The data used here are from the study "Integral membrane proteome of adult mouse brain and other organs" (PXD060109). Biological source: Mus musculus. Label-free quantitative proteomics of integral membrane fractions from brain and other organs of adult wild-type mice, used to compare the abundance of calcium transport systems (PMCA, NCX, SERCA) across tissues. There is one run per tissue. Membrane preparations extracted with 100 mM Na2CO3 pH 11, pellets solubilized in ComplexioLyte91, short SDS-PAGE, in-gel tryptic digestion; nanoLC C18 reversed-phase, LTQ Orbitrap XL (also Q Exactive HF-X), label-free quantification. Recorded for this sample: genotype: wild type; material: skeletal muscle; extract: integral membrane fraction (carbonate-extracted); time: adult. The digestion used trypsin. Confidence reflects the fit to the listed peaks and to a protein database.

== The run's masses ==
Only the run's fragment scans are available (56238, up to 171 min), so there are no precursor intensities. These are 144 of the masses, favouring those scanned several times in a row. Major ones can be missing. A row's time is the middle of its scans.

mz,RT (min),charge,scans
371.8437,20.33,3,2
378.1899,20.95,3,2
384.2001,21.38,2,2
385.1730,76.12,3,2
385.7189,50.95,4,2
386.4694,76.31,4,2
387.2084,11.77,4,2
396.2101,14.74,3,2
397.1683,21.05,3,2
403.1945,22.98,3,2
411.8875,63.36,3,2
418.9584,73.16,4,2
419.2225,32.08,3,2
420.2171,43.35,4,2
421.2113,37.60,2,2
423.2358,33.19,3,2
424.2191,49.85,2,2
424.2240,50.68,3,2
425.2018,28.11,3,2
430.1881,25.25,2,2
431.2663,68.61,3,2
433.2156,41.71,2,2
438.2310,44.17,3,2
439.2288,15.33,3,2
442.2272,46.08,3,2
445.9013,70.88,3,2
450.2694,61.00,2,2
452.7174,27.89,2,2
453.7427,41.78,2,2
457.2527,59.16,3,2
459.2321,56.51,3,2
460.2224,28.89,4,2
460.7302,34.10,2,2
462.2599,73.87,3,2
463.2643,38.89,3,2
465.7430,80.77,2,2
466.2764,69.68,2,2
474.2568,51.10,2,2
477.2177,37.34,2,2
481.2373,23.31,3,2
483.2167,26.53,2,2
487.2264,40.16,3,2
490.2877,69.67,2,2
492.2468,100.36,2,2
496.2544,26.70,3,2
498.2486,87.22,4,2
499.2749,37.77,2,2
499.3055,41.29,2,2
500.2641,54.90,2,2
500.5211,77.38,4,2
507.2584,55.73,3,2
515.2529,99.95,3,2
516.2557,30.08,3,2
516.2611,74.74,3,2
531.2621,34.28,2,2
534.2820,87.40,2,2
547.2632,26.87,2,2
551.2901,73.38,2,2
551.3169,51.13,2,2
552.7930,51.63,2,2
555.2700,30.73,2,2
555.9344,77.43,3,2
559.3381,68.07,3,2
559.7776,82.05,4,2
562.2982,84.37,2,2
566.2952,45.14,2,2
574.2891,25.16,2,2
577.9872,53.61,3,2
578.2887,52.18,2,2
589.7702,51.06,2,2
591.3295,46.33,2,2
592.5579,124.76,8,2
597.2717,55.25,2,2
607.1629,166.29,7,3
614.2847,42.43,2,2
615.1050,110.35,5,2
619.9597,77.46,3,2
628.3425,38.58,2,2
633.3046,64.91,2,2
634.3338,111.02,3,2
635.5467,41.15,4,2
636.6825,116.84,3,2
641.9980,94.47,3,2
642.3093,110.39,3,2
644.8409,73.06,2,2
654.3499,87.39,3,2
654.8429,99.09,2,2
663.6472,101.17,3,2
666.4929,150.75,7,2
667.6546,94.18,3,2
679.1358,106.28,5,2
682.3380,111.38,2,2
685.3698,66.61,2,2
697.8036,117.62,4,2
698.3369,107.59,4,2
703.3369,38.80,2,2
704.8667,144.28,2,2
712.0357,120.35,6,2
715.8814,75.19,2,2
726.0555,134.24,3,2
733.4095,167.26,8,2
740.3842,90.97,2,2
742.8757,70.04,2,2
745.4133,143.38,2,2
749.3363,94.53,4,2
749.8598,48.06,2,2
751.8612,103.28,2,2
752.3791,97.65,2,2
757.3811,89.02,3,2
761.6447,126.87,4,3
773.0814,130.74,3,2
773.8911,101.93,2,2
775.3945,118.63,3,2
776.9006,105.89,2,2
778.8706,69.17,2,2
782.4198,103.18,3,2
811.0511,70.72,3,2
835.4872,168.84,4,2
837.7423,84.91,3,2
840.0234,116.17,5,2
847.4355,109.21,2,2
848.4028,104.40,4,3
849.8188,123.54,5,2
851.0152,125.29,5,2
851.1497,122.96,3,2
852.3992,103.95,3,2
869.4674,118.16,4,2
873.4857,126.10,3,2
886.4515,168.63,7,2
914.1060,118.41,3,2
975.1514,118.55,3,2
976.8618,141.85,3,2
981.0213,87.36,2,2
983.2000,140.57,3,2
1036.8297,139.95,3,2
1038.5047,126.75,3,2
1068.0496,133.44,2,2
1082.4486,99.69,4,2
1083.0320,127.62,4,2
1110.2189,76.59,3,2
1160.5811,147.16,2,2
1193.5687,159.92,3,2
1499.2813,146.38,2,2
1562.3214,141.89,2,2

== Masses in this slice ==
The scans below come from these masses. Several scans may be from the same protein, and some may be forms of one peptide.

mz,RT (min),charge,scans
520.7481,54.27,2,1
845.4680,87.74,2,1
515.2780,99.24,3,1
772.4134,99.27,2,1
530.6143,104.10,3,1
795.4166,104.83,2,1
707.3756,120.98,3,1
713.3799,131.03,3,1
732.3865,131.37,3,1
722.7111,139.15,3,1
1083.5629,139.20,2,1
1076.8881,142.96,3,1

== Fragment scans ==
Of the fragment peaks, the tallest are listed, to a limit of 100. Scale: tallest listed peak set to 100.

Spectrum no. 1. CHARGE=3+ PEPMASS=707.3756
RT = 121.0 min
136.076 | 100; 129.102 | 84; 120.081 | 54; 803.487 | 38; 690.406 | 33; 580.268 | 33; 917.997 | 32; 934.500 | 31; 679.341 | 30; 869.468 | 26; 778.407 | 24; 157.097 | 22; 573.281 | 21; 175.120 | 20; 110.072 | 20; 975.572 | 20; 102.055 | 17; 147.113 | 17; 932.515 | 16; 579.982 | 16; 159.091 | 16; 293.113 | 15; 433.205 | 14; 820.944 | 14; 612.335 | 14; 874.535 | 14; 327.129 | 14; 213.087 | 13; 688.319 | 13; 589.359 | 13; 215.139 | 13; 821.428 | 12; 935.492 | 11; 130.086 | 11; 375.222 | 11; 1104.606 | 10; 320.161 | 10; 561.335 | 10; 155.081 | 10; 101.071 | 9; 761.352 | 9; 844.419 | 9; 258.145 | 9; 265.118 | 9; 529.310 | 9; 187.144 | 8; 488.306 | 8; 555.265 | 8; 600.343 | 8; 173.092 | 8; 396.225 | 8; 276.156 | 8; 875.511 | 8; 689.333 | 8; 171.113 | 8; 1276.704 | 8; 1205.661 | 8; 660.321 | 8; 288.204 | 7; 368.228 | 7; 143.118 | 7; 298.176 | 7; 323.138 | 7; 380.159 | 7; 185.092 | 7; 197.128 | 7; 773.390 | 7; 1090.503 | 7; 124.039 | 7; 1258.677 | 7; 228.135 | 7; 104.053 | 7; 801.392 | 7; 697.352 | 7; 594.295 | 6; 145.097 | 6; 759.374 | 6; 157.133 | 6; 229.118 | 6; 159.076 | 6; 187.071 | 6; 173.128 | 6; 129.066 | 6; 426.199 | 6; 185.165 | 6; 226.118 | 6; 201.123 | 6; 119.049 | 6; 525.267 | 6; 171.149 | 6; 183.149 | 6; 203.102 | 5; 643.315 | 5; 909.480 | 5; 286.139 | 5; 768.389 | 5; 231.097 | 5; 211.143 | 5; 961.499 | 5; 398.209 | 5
Call: GVYEKVGE[-18.0106]ATETALTTLVEK
Estimated probability: 40%
Other candidates: GVYE[-18.0106]KVGEATETALTTLVEK (40%)
Localization is not certain.
Labelled peaks for the first candidate: y1 at 147.113, y2 at 276.156, y3 at 375.222, y4 at 488.306, y5 at 589.359, y6 at 690.406, y7 at 803.487, y8 at 874.535, y9 at 975.572, y10 at 1104.606, y11 at 1205.661, y12 at 1276.704, b2 at 157.097, b3 at 320.161, b8 at 844.419, b11++ at 573.281, y1-NH3 at 130.086, y2-H2O at 258.145, y12-H2O at 1258.677, a2 at 129.102, internal KVGE[-18.0106] at 396.225, immonium E at 102.055, immonium Y at 136.076

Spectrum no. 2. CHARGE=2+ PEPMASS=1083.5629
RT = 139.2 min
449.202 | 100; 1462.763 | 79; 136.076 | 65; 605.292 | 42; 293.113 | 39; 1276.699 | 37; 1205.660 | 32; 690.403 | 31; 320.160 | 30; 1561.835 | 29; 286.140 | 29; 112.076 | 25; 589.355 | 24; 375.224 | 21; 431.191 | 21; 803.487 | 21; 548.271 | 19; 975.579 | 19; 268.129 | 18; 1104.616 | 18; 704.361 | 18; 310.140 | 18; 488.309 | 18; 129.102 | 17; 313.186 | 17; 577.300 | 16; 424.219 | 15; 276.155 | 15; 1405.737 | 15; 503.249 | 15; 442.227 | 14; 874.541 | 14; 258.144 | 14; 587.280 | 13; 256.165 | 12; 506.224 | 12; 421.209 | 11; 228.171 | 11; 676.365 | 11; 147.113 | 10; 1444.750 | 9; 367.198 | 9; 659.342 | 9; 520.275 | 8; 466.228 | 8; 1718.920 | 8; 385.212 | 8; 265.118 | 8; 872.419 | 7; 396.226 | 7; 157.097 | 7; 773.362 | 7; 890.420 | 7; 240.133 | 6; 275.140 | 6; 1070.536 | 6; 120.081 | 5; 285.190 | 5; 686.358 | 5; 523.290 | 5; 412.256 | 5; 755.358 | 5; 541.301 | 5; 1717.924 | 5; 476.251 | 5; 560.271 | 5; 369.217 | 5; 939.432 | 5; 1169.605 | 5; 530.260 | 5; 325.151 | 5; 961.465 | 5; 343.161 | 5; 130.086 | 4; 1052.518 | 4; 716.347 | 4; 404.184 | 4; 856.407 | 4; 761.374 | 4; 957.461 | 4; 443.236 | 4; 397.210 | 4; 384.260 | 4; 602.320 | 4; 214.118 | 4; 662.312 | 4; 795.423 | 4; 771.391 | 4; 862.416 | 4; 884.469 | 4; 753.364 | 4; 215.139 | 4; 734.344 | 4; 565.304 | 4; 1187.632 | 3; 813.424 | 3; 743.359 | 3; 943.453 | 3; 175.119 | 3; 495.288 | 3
Call: GVYEK[+27.9949]VGEATETALTTLVEK
Estimated probability: 90%
Other candidates: none
Labelled peaks: y1 at 147.113, y2 at 276.155, y3 at 375.224, y4 at 488.309, y5 at 589.355, y6 at 690.403, y7 at 803.487, y9 at 975.579, y10 at 1104.616, y11 at 1205.660, y12 at 1276.699, y13 at 1405.737, y14 at 1462.763, y15 at 1561.835, y16 at 1717.924, b2 at 157.097, b3 at 320.160, b4 at 449.202, b5 at 605.292, b6 at 704.361, b7 at 761.374, b8 at 890.420, b9 at 961.465, y1-NH3 at 130.086, y2-H2O at 258.144, y14-H2O at 1444.750, b4-H2O at 431.191, b5-H2O at 587.280, b6-H2O at 686.358, b8-H2O at 872.419, b9-H2O at 943.453, a2 at 129.102, a4 at 421.209, a5 at 577.300, a6 at 676.365, internal LT at 215.139, internal K[+27.9949]V-CO at 228.171, internal K[+27.9949]V at 256.165, internal YE-CO at 265.118, internal EK[+27.9949]-H2O at 268.129, internal EK[+27.9949] at 286.140, internal YE at 293.113, internal K[+27.9949]VG at 313.186, internal EK[+27.9949]VG at 442.227, internal VYEK[+27.9949] at 548.271, immonium Y at 136.076, y16 M+1 at 1718.920

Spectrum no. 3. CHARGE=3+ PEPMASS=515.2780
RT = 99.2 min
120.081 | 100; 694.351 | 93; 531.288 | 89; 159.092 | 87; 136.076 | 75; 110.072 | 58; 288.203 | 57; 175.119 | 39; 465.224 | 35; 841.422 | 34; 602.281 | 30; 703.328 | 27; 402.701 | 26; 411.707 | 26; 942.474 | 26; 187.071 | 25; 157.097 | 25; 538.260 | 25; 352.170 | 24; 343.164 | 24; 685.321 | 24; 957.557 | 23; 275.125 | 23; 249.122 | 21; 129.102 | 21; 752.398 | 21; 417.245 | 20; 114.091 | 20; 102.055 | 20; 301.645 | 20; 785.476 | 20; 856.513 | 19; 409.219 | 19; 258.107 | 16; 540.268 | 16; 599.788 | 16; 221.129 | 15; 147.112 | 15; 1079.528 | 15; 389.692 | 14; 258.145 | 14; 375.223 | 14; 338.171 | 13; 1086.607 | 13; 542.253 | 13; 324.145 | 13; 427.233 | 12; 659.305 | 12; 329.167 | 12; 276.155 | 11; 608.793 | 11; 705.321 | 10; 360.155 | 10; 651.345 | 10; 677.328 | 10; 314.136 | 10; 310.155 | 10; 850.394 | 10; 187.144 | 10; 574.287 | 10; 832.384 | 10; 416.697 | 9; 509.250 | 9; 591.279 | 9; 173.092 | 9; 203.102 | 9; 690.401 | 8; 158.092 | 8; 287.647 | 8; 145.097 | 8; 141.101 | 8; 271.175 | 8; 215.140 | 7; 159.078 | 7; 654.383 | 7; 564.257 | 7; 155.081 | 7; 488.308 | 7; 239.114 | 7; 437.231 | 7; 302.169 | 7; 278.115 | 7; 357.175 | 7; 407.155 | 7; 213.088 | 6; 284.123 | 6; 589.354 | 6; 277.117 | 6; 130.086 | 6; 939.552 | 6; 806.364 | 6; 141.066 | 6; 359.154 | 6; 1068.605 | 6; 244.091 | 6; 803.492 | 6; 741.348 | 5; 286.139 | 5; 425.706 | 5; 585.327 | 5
Call: VGEATETALT[-18.0106]TLVEK
Estimated probability: 30%
Other candidates: none
Labelled peaks: y1 at 147.112, y2 at 276.155, y3 at 375.223, y4 at 488.308, y5 at 589.354, y7 at 785.476, y8 at 856.513, y9 at 957.557, y10 at 1086.607, b2 at 157.097, b3 at 286.139, b4 at 357.175, y1-NH3 at 130.086, y6-H2O at 654.383, y9-H2O at 939.552, y11-H2O++ at 585.327, a2 at 129.102, a3 at 258.145, immonium E at 102.055

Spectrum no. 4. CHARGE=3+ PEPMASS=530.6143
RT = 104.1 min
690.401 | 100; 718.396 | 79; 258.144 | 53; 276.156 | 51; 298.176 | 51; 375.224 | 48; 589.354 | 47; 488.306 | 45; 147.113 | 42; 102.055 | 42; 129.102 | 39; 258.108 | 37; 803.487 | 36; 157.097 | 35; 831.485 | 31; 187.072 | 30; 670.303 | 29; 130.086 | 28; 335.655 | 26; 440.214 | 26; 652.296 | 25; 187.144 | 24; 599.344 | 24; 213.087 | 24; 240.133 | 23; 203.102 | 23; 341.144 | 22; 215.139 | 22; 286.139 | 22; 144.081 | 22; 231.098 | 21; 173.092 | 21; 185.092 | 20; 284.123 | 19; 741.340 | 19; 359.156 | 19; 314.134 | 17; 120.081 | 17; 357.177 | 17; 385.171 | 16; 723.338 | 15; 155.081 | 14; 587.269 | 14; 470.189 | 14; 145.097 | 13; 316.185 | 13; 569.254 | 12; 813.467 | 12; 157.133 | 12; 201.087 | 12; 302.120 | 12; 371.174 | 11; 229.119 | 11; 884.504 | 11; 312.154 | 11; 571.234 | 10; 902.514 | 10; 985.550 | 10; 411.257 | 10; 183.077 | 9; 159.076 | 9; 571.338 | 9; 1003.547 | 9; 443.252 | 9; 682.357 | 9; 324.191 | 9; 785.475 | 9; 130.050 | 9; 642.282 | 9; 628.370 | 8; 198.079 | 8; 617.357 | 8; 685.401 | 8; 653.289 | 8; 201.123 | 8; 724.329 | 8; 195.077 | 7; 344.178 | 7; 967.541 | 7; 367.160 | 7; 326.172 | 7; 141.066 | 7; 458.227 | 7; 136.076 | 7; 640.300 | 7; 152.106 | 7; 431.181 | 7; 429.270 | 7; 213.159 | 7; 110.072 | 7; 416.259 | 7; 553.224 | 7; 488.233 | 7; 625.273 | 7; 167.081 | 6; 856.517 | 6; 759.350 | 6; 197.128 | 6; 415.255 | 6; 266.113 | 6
Relative to scan 2, the neutral mass is about 576.29 Da lighter. Shared peaks include scan 2's y1, y2, y3, y4 and y5.
Call: VGEATETALT[+27.9949]TLVEK
Estimated probability: 80%
Other candidates: VGEATETALTT[+27.9949]LVEK (5%)
Localization is not certain.
Labelled peaks for the first candidate: y1 at 147.113, y2 at 276.156, y3 at 375.224, y4 at 488.306, y5 at 589.354, y6 at 718.396, y7 at 831.485, y8 at 902.514, b2 at 157.097, b3 at 286.139, b4 at 357.177, b5 at 458.227, b6 at 587.269, b8 at 759.350, y1-NH3 at 130.086, y5-H2O at 571.338, y7-H2O at 813.467, y8-H2O at 884.504, y8-NH3++ at 443.252, y9-H2O at 985.550, b5-H2O at 440.214, b6-H2O at 569.254, b7-H2O at 670.303, b8-H2O at 741.340, a2 at 129.102, a3 at 258.144, internal GEA at 258.108, internal LT[+27.9949]T-H2O at 326.172, internal LT[+27.9949]T at 344.178, internal GEAT at 359.156, immonium E at 102.055

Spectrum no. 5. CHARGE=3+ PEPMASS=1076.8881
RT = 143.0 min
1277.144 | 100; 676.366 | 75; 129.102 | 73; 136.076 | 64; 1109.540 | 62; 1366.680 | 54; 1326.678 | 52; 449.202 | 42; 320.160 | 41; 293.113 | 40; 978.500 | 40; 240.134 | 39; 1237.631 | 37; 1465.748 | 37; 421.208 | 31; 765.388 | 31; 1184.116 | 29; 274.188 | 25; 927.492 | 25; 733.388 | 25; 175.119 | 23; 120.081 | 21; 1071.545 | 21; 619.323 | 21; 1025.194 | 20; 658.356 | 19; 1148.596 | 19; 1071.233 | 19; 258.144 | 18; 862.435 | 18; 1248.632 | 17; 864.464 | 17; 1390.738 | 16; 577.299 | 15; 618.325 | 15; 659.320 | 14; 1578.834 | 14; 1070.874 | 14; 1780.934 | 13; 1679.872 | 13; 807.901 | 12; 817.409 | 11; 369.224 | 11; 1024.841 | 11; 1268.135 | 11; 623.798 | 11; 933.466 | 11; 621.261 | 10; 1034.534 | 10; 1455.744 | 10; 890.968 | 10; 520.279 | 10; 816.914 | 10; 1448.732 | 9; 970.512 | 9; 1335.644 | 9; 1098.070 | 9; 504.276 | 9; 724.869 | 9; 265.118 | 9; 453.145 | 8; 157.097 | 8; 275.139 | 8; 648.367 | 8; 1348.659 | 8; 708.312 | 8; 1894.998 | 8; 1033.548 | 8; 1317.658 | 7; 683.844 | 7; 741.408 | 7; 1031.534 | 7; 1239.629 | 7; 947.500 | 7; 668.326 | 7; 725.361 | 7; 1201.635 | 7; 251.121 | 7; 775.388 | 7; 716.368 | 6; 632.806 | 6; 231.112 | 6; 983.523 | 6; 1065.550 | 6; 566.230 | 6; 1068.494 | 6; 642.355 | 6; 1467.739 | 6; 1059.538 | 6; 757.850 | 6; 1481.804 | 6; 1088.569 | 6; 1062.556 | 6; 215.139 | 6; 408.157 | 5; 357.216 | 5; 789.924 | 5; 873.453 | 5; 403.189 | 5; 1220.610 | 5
Compared with scan 2, the neutral mass is about 1062.53 Da heavier. The peaks in common include that scan's b2, b3 and b4.
Call: GVYEKVGEATETALTTLVEKMNVFNTEVR
Estimated probability: 99%
Other candidates: none
Labelled peaks: y1 at 175.119, y2 at 274.188, y4 at 504.276, y5 at 618.325, y6 at 765.388, y7 at 864.464, y8 at 978.500, y9 at 1109.540, y10 at 1237.631, y10++ at 619.323, y11 at 1366.680, y11++ at 683.844, y12 at 1465.748, y13 at 1578.834, y13++ at 789.924, y14 at 1679.872, y15 at 1780.934, y15++ at 890.968, y16++ at 947.500, y18++ at 1033.548, y19++ at 1098.070, y20++ at 1148.596, y21++ at 1184.116, y22++ at 1248.632, y23++ at 1277.144, y24++ at 1326.678, y25++ at 1390.738, b2 at 157.097, b3 at 320.160, b4 at 449.202, b5 at 577.299, b6 at 676.366, b7 at 733.388, b8 at 862.435, b9 at 933.466, b12++ at 632.806, b13 at 1335.644, b13++ at 668.326, b14 at 1448.732, b14++ at 724.869, b15++ at 775.388, y10-NH3 at 1220.610, y11-H2O at 1348.659, y22-H2O++ at 1239.629, y23-H2O++ at 1268.135, b6-H2O at 658.356, b7-NH3 at 716.368, b12-H2O++ at 623.798, b13-H2O++ at 659.320, b16-H2O++ at 816.914, b16-NH3++ at 817.409, b17-H2O++ at 873.453, a2 at 129.102, a4 at 421.208, precursor-H2O+++ at 1070.874, internal LT at 215.139, internal EK-H2O at 240.134, internal EK at 258.144, internal YE-CO at 265.118, internal YE at 293.113, internal EKV at 357.216, internal VYEK at 520.279, immonium F at 120.081, immonium Y at 136.076

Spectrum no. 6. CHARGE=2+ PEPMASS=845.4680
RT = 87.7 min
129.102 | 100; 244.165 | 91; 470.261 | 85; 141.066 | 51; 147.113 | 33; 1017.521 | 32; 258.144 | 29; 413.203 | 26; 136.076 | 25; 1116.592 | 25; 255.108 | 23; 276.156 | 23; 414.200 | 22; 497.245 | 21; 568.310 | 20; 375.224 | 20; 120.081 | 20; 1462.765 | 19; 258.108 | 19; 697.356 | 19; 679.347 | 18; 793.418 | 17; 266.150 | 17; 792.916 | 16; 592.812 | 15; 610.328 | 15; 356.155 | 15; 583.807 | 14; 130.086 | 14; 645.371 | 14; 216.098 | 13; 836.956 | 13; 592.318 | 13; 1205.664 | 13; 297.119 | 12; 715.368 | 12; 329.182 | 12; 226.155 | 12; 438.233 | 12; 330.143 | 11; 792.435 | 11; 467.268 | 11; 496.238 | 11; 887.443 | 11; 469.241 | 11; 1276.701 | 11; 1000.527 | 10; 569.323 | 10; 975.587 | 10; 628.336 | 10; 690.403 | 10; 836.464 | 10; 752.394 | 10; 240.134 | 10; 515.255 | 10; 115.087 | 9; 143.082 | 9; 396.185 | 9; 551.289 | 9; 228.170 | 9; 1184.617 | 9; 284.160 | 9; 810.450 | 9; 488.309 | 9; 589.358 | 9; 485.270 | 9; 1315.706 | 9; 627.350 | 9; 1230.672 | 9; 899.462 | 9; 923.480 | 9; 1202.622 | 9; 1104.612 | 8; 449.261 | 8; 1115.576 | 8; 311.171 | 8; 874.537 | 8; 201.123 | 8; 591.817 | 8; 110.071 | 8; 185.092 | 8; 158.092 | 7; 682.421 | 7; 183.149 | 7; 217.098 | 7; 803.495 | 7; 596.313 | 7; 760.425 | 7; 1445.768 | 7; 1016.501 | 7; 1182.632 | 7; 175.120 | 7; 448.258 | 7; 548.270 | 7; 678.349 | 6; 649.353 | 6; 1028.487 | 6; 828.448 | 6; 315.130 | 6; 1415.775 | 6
Relative to scan 2, this peptide measures about 476.19 Da lighter. The peaks in common include scan 2's y5, y6, y7, y9, y10, y11, y12 and y14. Moved by the same mass: that scan's b6 to 228.170 (b2 here), b9 to 485.270 (b5 here).
Call: KVGEATETALTTLVEK
Estimated probability: 99%
Other candidates: none
Labelled peaks: y1 at 147.113, y2 at 276.156, y3 at 375.224, y4 at 488.309, y5 at 589.358, y6 at 690.403, y7 at 803.495, y8 at 874.537, y9 at 975.587, y10 at 1104.612, y11 at 1205.664, y12 at 1276.701, y14 at 1462.765, b2 at 228.170, b5 at 485.270, b7 at 715.368, b9 at 887.443, b10 at 1000.527, b11++ at 551.289, b12 at 1202.622, b13 at 1315.706, y1-H2O at 129.102, y1-NH3 at 130.086, y2-H2O at 258.144, b5-H2O at 467.268, b6-H2O at 568.310, b7-H2O at 697.356, b12-H2O at 1184.617, b12-H2O++ at 592.812, b13-H2O++ at 649.353, precursor-H2O++ at 836.464, precursor-NH3++ at 836.956, internal GEA at 258.108

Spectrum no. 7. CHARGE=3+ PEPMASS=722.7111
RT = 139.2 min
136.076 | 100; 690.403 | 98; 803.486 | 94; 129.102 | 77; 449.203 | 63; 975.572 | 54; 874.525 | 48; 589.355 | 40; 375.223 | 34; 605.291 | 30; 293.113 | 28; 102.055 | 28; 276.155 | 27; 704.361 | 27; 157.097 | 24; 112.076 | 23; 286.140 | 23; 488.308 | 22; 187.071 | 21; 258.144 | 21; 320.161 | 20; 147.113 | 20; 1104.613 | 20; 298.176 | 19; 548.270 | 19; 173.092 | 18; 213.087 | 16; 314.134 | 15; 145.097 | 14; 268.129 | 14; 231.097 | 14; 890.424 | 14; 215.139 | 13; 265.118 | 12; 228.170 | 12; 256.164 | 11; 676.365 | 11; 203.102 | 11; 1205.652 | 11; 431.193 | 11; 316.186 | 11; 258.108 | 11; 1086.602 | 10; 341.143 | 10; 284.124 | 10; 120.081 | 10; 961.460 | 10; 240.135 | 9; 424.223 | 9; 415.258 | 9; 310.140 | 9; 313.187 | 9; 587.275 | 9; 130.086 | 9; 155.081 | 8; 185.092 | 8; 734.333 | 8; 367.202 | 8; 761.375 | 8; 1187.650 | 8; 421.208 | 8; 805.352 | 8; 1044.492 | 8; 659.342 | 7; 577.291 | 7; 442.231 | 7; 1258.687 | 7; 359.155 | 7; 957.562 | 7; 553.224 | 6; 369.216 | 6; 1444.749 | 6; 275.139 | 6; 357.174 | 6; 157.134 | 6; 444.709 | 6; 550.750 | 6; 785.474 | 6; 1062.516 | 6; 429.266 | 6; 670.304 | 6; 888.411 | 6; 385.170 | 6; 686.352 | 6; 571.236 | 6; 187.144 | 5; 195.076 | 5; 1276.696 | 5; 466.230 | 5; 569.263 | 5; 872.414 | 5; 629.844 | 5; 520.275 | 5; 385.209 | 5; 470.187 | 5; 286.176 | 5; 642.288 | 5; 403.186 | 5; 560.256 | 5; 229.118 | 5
Same neutral mass as scan 2, at another charge and at about the same time. The peaks in common include scan 2's y4, y5, y6, y7, y9, y10, y11 and y12.
Call: GVYEK[+27.9949]VGEATETALTTLVEK
Estimated probability: 90%
Other candidates: none
Labelled peaks: y1 at 147.113, y2 at 276.155, y3 at 375.223, y4 at 488.308, y5 at 589.355, y6 at 690.403, y7 at 803.486, y8 at 874.525, y9 at 975.572, y10 at 1104.613, y11 at 1205.652, y12 at 1276.696, b2 at 157.097, b3 at 320.161, b4 at 449.203, b5 at 605.291, b6 at 704.361, b7 at 761.375, b8 at 890.424, b9 at 961.460, b10 at 1062.516, y1-NH3 at 130.086, y2-H2O at 258.144, y5-H2O++ at 286.176, y7-H2O at 785.474, y9-H2O at 957.562, y10-H2O at 1086.602, y11-H2O at 1187.650, y12-H2O at 1258.687, y12-H2O++ at 629.844, y14-H2O at 1444.749, b4-H2O at 431.193, b6-H2O at 686.352, b8-H2O at 872.414, b10-H2O at 1044.492, a2 at 129.102, a4 at 421.208, a6 at 676.365, internal AT-CO at 145.097, internal AT-H2O at 155.081, internal AT at 173.092, internal TT-H2O at 185.092, internal GE at 187.071, internal LT-CO at 187.144, internal TT at 203.102, internal TE-H2O at 213.087, internal LT at 215.139, internal K[+27.9949]V-CO at 228.170, internal VE at 229.118, internal TE at 231.097, internal K[+27.9949]V at 256.164, internal GEA at 258.108, internal YE-CO at 265.118, internal EK[+27.9949]-H2O at 268.129, internal EK[+27.9949] at 286.140, internal YE at 293.113, internal LTT-H2O at 298.176, internal K[+27.9949]VG at 313.187, internal LTT at 316.186, internal VGEA at 357.174, internal GEAT at 359.155, internal EK[+27.9949]V at 385.209, internal EK[+27.9949]VG at 442.231, internal VYEK[+27.9949] at 548.270, immonium E at 102.055, immonium Y at 136.076

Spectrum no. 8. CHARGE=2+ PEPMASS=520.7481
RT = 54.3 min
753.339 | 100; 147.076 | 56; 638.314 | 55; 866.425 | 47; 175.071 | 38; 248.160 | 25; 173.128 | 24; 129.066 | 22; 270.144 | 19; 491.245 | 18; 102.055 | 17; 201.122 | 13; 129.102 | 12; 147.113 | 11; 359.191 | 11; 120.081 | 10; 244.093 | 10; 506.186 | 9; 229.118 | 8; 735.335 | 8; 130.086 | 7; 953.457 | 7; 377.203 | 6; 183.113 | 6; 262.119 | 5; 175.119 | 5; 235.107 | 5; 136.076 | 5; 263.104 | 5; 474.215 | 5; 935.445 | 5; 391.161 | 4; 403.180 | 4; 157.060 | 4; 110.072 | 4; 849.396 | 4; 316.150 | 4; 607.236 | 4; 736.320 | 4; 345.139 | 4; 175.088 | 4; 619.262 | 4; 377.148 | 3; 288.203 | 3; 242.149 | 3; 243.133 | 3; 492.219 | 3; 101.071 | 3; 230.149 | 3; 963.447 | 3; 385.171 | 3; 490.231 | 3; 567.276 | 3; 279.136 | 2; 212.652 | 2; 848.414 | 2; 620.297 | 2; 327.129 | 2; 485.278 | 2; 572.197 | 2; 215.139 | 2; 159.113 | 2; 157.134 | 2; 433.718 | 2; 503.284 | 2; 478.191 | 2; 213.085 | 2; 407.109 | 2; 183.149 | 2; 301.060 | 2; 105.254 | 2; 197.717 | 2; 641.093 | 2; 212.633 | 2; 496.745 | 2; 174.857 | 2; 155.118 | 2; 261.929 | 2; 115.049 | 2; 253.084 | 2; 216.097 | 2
Call: SSLDFNETK
Estimated probability: 99%
Other candidates: none
Labelled peaks: y1 at 147.113, y2 at 248.160, y3 at 377.203, y4 at 491.245, y5 at 638.314, y6 at 753.339, y7 at 866.425, y7++ at 433.718, y8 at 953.457, b2 at 175.071, b4 at 403.180, y1-H2O at 129.102, y1-NH3 at 130.086, y2-H2O at 230.149, y3-H2O at 359.191, y4-NH3 at 474.215, y5-H2O at 620.297, y6-H2O at 735.335, y6-NH3 at 736.320, y7-H2O at 848.414, y7-NH3 at 849.396, y8-H2O at 935.445, b2-H2O at 157.060, b3-H2O at 270.144, b4-H2O at 385.171, a2 at 147.076, internal SL-CO at 173.128, internal SL-H2O at 183.113, internal SL at 201.122, internal NE-CO at 216.097, internal LD at 229.118, internal DF-CO at 235.107, internal NE at 244.093, internal FN at 262.119, internal DF at 263.104, internal SLD at 316.150, internal NET-H2O at 327.129, internal NET at 345.139, internal DFN at 377.148, internal FNE at 391.161, internal LDFN at 490.231, internal DFNE at 506.186, immonium E at 102.055, immonium F at 120.081

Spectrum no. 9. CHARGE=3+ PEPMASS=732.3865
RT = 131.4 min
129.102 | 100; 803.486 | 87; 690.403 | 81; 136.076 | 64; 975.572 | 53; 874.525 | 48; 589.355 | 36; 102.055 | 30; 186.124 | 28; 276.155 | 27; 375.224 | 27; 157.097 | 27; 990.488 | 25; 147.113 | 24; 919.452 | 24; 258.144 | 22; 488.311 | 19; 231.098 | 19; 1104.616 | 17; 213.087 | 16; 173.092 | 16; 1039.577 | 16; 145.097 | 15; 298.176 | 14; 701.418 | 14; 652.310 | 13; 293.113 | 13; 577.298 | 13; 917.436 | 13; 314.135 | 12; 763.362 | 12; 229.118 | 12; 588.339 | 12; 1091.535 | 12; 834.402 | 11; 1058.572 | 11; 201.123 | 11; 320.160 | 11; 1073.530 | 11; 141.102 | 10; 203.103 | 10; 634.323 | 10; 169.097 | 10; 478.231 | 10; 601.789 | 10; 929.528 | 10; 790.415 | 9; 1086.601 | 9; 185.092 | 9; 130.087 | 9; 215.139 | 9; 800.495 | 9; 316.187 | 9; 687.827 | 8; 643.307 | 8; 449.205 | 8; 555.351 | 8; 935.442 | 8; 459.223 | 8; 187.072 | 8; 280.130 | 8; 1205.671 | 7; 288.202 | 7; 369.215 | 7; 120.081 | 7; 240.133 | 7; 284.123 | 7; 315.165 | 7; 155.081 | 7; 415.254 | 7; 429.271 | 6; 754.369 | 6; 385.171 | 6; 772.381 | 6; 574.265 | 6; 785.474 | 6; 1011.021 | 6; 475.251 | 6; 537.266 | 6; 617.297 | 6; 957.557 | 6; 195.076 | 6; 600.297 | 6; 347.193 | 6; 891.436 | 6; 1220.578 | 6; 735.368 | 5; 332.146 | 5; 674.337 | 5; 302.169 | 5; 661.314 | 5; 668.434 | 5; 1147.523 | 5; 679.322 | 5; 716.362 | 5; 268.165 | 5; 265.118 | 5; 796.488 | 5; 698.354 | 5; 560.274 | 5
Against scan 7, this peptide measures about 29.03 Da heavier. Recurring here: scan 7's y4, y5, y6, y7, y8, y9, y10 and y11. Moved by the same mass: that scan's b5 to 634.323, b7 to 790.415, b8 to 919.452, b9 to 990.488, b10 to 1091.535.
Call: GVYEK[+57.0215]VGEATETALTTLVEK
Estimated probability: 65%
Other candidates: none
Labelled peaks: y1 at 147.113, y2 at 276.155, y3 at 375.224, y4 at 488.311, y5 at 589.355, y6 at 690.403, y7 at 803.486, y8 at 874.525, y9 at 975.572, y10 at 1104.616, y11 at 1205.671, b2 at 157.097, b3 at 320.160, b4 at 449.205, b5 at 634.323, b7 at 790.415, b8 at 919.452, b9 at 990.488, b10 at 1091.535, b11 at 1220.578, b12++ at 661.314, y1-NH3 at 130.087, y2-H2O at 258.144, y7-H2O at 785.474, y9-H2O at 957.557, y10-H2O at 1086.601, y18-H2O++ at 1011.021, b5-NH3 at 617.297, b6-NH3 at 716.362, b10-H2O at 1073.530, b10-H2O++ at 537.266, b11-H2O++ at 601.789, b12-H2O++ at 652.310, b13-H2O++ at 687.827, a2 at 129.102, internal AT-CO at 145.097, internal AT-H2O at 155.081, internal AT at 173.092, internal TT-H2O at 185.092, internal GE at 187.072, internal VE-CO at 201.123, internal TT at 203.103, internal TE-H2O at 213.087, internal LT at 215.139, internal VE at 229.118, internal TE at 231.098, internal YE-CO at 265.118, internal YE at 293.113, internal LTT-H2O at 298.176, internal TET-H2O at 314.135, internal EK[+57.0215] at 315.165, internal LTT at 316.187, internal TET at 332.146, internal TTLV at 415.254, internal LTTL at 429.271, internal YEK[+57.0215] at 478.231, internal VYEK[+57.0215] at 577.298, immonium E at 102.055, immonium Y at 136.076

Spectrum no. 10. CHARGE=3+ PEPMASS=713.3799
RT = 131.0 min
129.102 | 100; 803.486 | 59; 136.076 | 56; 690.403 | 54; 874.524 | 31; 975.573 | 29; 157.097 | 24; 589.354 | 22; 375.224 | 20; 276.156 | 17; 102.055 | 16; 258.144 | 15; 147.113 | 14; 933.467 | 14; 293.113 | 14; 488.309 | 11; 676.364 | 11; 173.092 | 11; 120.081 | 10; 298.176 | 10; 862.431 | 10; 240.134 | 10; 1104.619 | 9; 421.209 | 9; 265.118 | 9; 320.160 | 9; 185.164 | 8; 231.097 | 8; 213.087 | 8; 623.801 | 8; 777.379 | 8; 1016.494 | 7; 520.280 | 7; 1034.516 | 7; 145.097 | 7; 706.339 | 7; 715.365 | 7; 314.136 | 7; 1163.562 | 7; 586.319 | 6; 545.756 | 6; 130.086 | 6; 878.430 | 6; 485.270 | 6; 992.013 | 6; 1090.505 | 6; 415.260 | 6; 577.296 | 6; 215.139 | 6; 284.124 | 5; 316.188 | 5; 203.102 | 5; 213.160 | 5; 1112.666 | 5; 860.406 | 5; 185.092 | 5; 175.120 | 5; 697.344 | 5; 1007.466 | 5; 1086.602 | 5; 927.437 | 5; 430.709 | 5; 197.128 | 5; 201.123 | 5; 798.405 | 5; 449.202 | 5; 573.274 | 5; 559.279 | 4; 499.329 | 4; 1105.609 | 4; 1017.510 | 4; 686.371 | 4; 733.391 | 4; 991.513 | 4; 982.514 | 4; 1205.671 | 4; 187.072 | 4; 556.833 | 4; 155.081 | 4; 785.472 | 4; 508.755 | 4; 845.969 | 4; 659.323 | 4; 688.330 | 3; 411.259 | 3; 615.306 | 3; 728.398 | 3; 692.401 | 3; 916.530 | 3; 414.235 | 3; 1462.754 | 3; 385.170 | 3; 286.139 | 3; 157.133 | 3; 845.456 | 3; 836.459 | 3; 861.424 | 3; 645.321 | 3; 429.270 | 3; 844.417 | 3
Compared with scan 2, the neutral mass is about 27.99 Da lighter. The peaks in common include that scan's y4, y5, y6, y7, y9, y10, y11 and y14. Moved by the same mass: that scan's b5 to 577.296, b6 to 676.364, b7 to 733.391, b8 to 862.431, b9 to 933.467.
Call: GVYEKVGEATETALTTLVEK
Estimated probability: 99%
Other candidates: none
Labelled peaks: y1 at 147.113, y2 at 276.156, y3 at 375.224, y4 at 488.309, y5 at 589.354, y6 at 690.403, y7 at 803.486, y8 at 874.524, y9 at 975.573, y10 at 1104.619, y11 at 1205.671, y14 at 1462.754, y16++ at 845.456, y18++ at 991.513, b2 at 157.097, b3 at 320.160, b4 at 449.202, b5 at 577.296, b6 at 676.364, b7 at 733.391, b8 at 862.431, b9 at 933.467, b10 at 1034.516, b11 at 1163.562, y1-NH3 at 130.086, y2-H2O at 258.144, y7-H2O at 785.472, y10-H2O at 1086.602, y16-H2O++ at 836.459, y18-H2O++ at 982.514, b8-H2O at 844.417, b10-H2O at 1016.494, b10-H2O++ at 508.755, b11-H2O++ at 573.274, b12-H2O++ at 623.801, b13-H2O++ at 659.323, a2 at 129.102, a4 at 421.209, internal AT-CO at 145.097, internal AT-H2O at 155.081, internal AT at 173.092, internal TT-H2O at 185.092, internal LV-CO at 185.164, internal GE at 187.072, internal LT-H2O at 197.128, internal TT at 203.102, internal TE-H2O at 213.087, internal LV at 213.160, internal LT at 215.139, internal TE at 231.097, internal YE-CO at 265.118, internal VGE at 286.139, internal YE at 293.113, internal LTT-H2O at 298.176, internal LTT at 316.188, internal EKVG at 414.235, internal LTTL at 429.270, internal VYEK at 520.280, immonium E at 102.055, immonium Y at 136.076, y18++ M+1 at 992.013

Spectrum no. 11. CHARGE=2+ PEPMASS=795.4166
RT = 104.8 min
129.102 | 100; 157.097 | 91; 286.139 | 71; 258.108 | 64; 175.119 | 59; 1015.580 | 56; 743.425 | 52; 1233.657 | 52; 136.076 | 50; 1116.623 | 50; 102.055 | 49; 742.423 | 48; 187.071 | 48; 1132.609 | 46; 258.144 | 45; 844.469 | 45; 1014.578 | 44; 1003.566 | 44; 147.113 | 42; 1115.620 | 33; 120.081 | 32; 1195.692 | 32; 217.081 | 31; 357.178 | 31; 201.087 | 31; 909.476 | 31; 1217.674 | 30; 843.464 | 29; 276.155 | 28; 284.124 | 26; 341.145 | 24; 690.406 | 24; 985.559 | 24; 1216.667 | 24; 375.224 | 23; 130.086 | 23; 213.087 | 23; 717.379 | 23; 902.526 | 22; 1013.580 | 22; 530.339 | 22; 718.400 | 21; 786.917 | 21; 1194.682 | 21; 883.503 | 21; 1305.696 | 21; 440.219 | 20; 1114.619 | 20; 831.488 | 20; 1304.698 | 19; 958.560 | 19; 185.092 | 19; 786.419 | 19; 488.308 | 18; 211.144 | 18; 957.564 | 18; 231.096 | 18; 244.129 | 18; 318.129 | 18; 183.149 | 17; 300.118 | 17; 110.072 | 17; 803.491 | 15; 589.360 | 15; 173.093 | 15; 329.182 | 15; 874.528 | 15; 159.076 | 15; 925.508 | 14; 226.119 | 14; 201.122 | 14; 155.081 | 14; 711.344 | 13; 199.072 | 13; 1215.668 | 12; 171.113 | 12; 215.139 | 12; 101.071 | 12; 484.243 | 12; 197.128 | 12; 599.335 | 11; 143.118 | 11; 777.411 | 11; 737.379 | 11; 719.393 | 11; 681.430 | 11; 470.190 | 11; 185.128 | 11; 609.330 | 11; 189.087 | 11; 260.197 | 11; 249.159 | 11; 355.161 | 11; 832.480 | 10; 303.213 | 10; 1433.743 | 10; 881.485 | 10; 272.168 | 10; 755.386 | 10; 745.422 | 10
Compared with scan 2, this peptide measures about 576.29 Da lighter. Recurring here: that scan's y1, y2, y3, y4, y5, y6 and y7.
Call: VGEATET[+27.9949]ALTTLVEK
Estimated probability: 55%
Other candidates: VGEATETALT[+27.9949]TLVEK (30%)
Localization is not certain.
Labelled peaks for the first candidate: y1 at 147.113, y2 at 276.155, y3 at 375.224, y4 at 488.308, y5 at 589.360, y6 at 690.406, y7 at 803.491, y8 at 874.528, y9 at 1003.566, y10 at 1132.609, y11 at 1233.657, y12 at 1304.698, y13 at 1433.743, y13++ at 717.379, b2 at 157.097, b3 at 286.139, b4 at 357.178, y1-NH3 at 130.086, y9-H2O at 985.559, y14-NH3++ at 737.379, b5-H2O at 440.219, a2 at 129.102, a3 at 258.144, a4 at 329.182, precursor-H2O++ at 786.419, internal GEA at 258.108, immonium E at 102.055, precursor-H2O++ M+1 at 786.917, y12 M+1 at 1305.696

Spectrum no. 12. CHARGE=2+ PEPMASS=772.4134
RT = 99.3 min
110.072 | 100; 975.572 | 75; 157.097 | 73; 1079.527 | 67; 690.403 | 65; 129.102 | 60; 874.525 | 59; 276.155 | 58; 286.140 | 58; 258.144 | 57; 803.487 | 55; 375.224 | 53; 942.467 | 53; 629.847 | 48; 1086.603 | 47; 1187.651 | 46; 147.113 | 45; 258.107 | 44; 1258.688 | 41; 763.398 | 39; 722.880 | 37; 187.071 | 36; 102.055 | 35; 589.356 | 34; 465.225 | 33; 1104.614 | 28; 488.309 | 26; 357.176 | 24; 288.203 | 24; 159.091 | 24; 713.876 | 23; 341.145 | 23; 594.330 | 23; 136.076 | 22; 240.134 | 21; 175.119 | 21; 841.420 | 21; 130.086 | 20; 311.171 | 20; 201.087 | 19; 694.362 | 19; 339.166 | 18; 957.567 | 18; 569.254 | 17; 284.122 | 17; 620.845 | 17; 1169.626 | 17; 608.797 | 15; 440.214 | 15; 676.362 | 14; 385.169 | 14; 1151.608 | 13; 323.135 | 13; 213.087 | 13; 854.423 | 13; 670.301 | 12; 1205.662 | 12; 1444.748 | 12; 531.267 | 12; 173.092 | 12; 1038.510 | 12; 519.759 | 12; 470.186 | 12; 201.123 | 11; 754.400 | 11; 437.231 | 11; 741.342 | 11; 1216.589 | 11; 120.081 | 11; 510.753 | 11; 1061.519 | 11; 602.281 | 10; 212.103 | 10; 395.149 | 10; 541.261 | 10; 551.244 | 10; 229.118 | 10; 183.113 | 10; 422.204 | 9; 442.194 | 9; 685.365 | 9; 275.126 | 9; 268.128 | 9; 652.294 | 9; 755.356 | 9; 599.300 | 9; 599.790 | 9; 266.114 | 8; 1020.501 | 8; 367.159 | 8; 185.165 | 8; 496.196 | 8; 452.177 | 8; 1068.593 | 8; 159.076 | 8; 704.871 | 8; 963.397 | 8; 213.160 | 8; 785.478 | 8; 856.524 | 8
Against scan 6, this peptide measures about 146.11 Da lighter. Shared peaks include that scan's y3, y4, y5, y6, y7, y8, y9 and y10. Moved by the same mass: scan 6's b7 to 569.254 (b6 here), b9 to 741.342 (b8 here), b10 to 854.423 (b9 here).
Call: VGEAT[-18.0106]ETALTTLVEK
Estimated probability: 60%
Other candidates: VGEATE[-18.0106]TALTTLVEK (30%)
Localization is not certain.
Labelled peaks for the first candidate: y1 at 147.113, y2 at 276.155, y3 at 375.224, y4 at 488.309, y5 at 589.356, y6 at 690.403, y7 at 803.487, y8 at 874.525, y9 at 975.572, y10 at 1104.614, y11 at 1187.651, y11++ at 594.330, y12 at 1258.688, y12++ at 629.847, y14 at 1444.748, y14++ at 722.880, b2 at 157.097, b3 at 286.140, b4 at 357.176, b5 at 440.214, b6 at 569.254, b7 at 670.301, b8 at 741.342, b9 at 854.423, y1-NH3 at 130.086, y7-H2O at 785.478, y9-H2O at 957.567, y10-H2O at 1086.603, y12-H2O++ at 620.845, y13-H2O++ at 685.365, y14-H2O++ at 713.876, b3-H2O at 268.128, b4-H2O at 339.166, b5-H2O at 422.204, b6-H2O at 551.244, b7-H2O at 652.294, b11-H2O at 1038.510, a2 at 129.102, a3 at 258.144, a6 at 541.261, internal GE-CO at 159.076, internal TA at 173.092, internal LV-CO at 185.165, internal GE at 187.071, internal EA at 201.087, internal VE-CO at 201.123, internal T[-18.0106]E at 213.087, internal LV at 213.160, internal VE at 229.118, internal GEA at 258.107, internal EAT[-18.0106]-H2O at 266.114, internal EAT[-18.0106] at 284.122, internal GEAT[-18.0106] at 341.145, internal AT[-18.0106]ET at 385.169, immonium E at 102.055

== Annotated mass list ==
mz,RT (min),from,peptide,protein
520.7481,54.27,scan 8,SSLDFNETK,Atp2a1
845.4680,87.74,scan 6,KVGEATETALTTLVEK,Atp2a1
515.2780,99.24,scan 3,VGEATETALT[-18.0106]TLVEK (only a guess),"Atp2a1, if the peptide is right"
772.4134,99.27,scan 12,VGEAT[-18.0106]ETALTTLVEK (site uncertain),Atp2a1
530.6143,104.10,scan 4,VGEATETALT[+27.9949]TLVEK (site uncertain),Atp2a1
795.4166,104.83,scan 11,VGEATET[+27.9949]ALTTLVEK (site uncertain),Atp2a1
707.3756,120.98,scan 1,GVYEKVGE[-18.0106]ATETALTTLVEK (only a guess),"Atp2a1, if the peptide is right"
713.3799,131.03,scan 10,GVYEKVGEATETALTTLVEK,Atp2a1
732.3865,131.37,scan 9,GVYEK[+57.0215]VGEATETALTTLVEK (uncertain),"Atp2a1, if the peptide is right"
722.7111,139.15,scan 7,GVYEK[+27.9949]VGEATETALTTLVEK,Atp2a1
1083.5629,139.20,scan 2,GVYEK[+27.9949]VGEATETALTTLVEK,Atp2a1
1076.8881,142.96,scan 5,GVYEKVGEATETALTTLVEKMNVFNTEVR,Atp2a1

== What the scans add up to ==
- Scans 2, 4, 5, 6, 7, 8, 10, 11 and 12: 5 peptides of Sarcoplasmic/endoplasmic reticulum calcium ATPase 1 (Atp2a1, Q8R429). These scans cover residues 423-460 of its 994 residues. Scans 1, 3 and 9 may belong here too.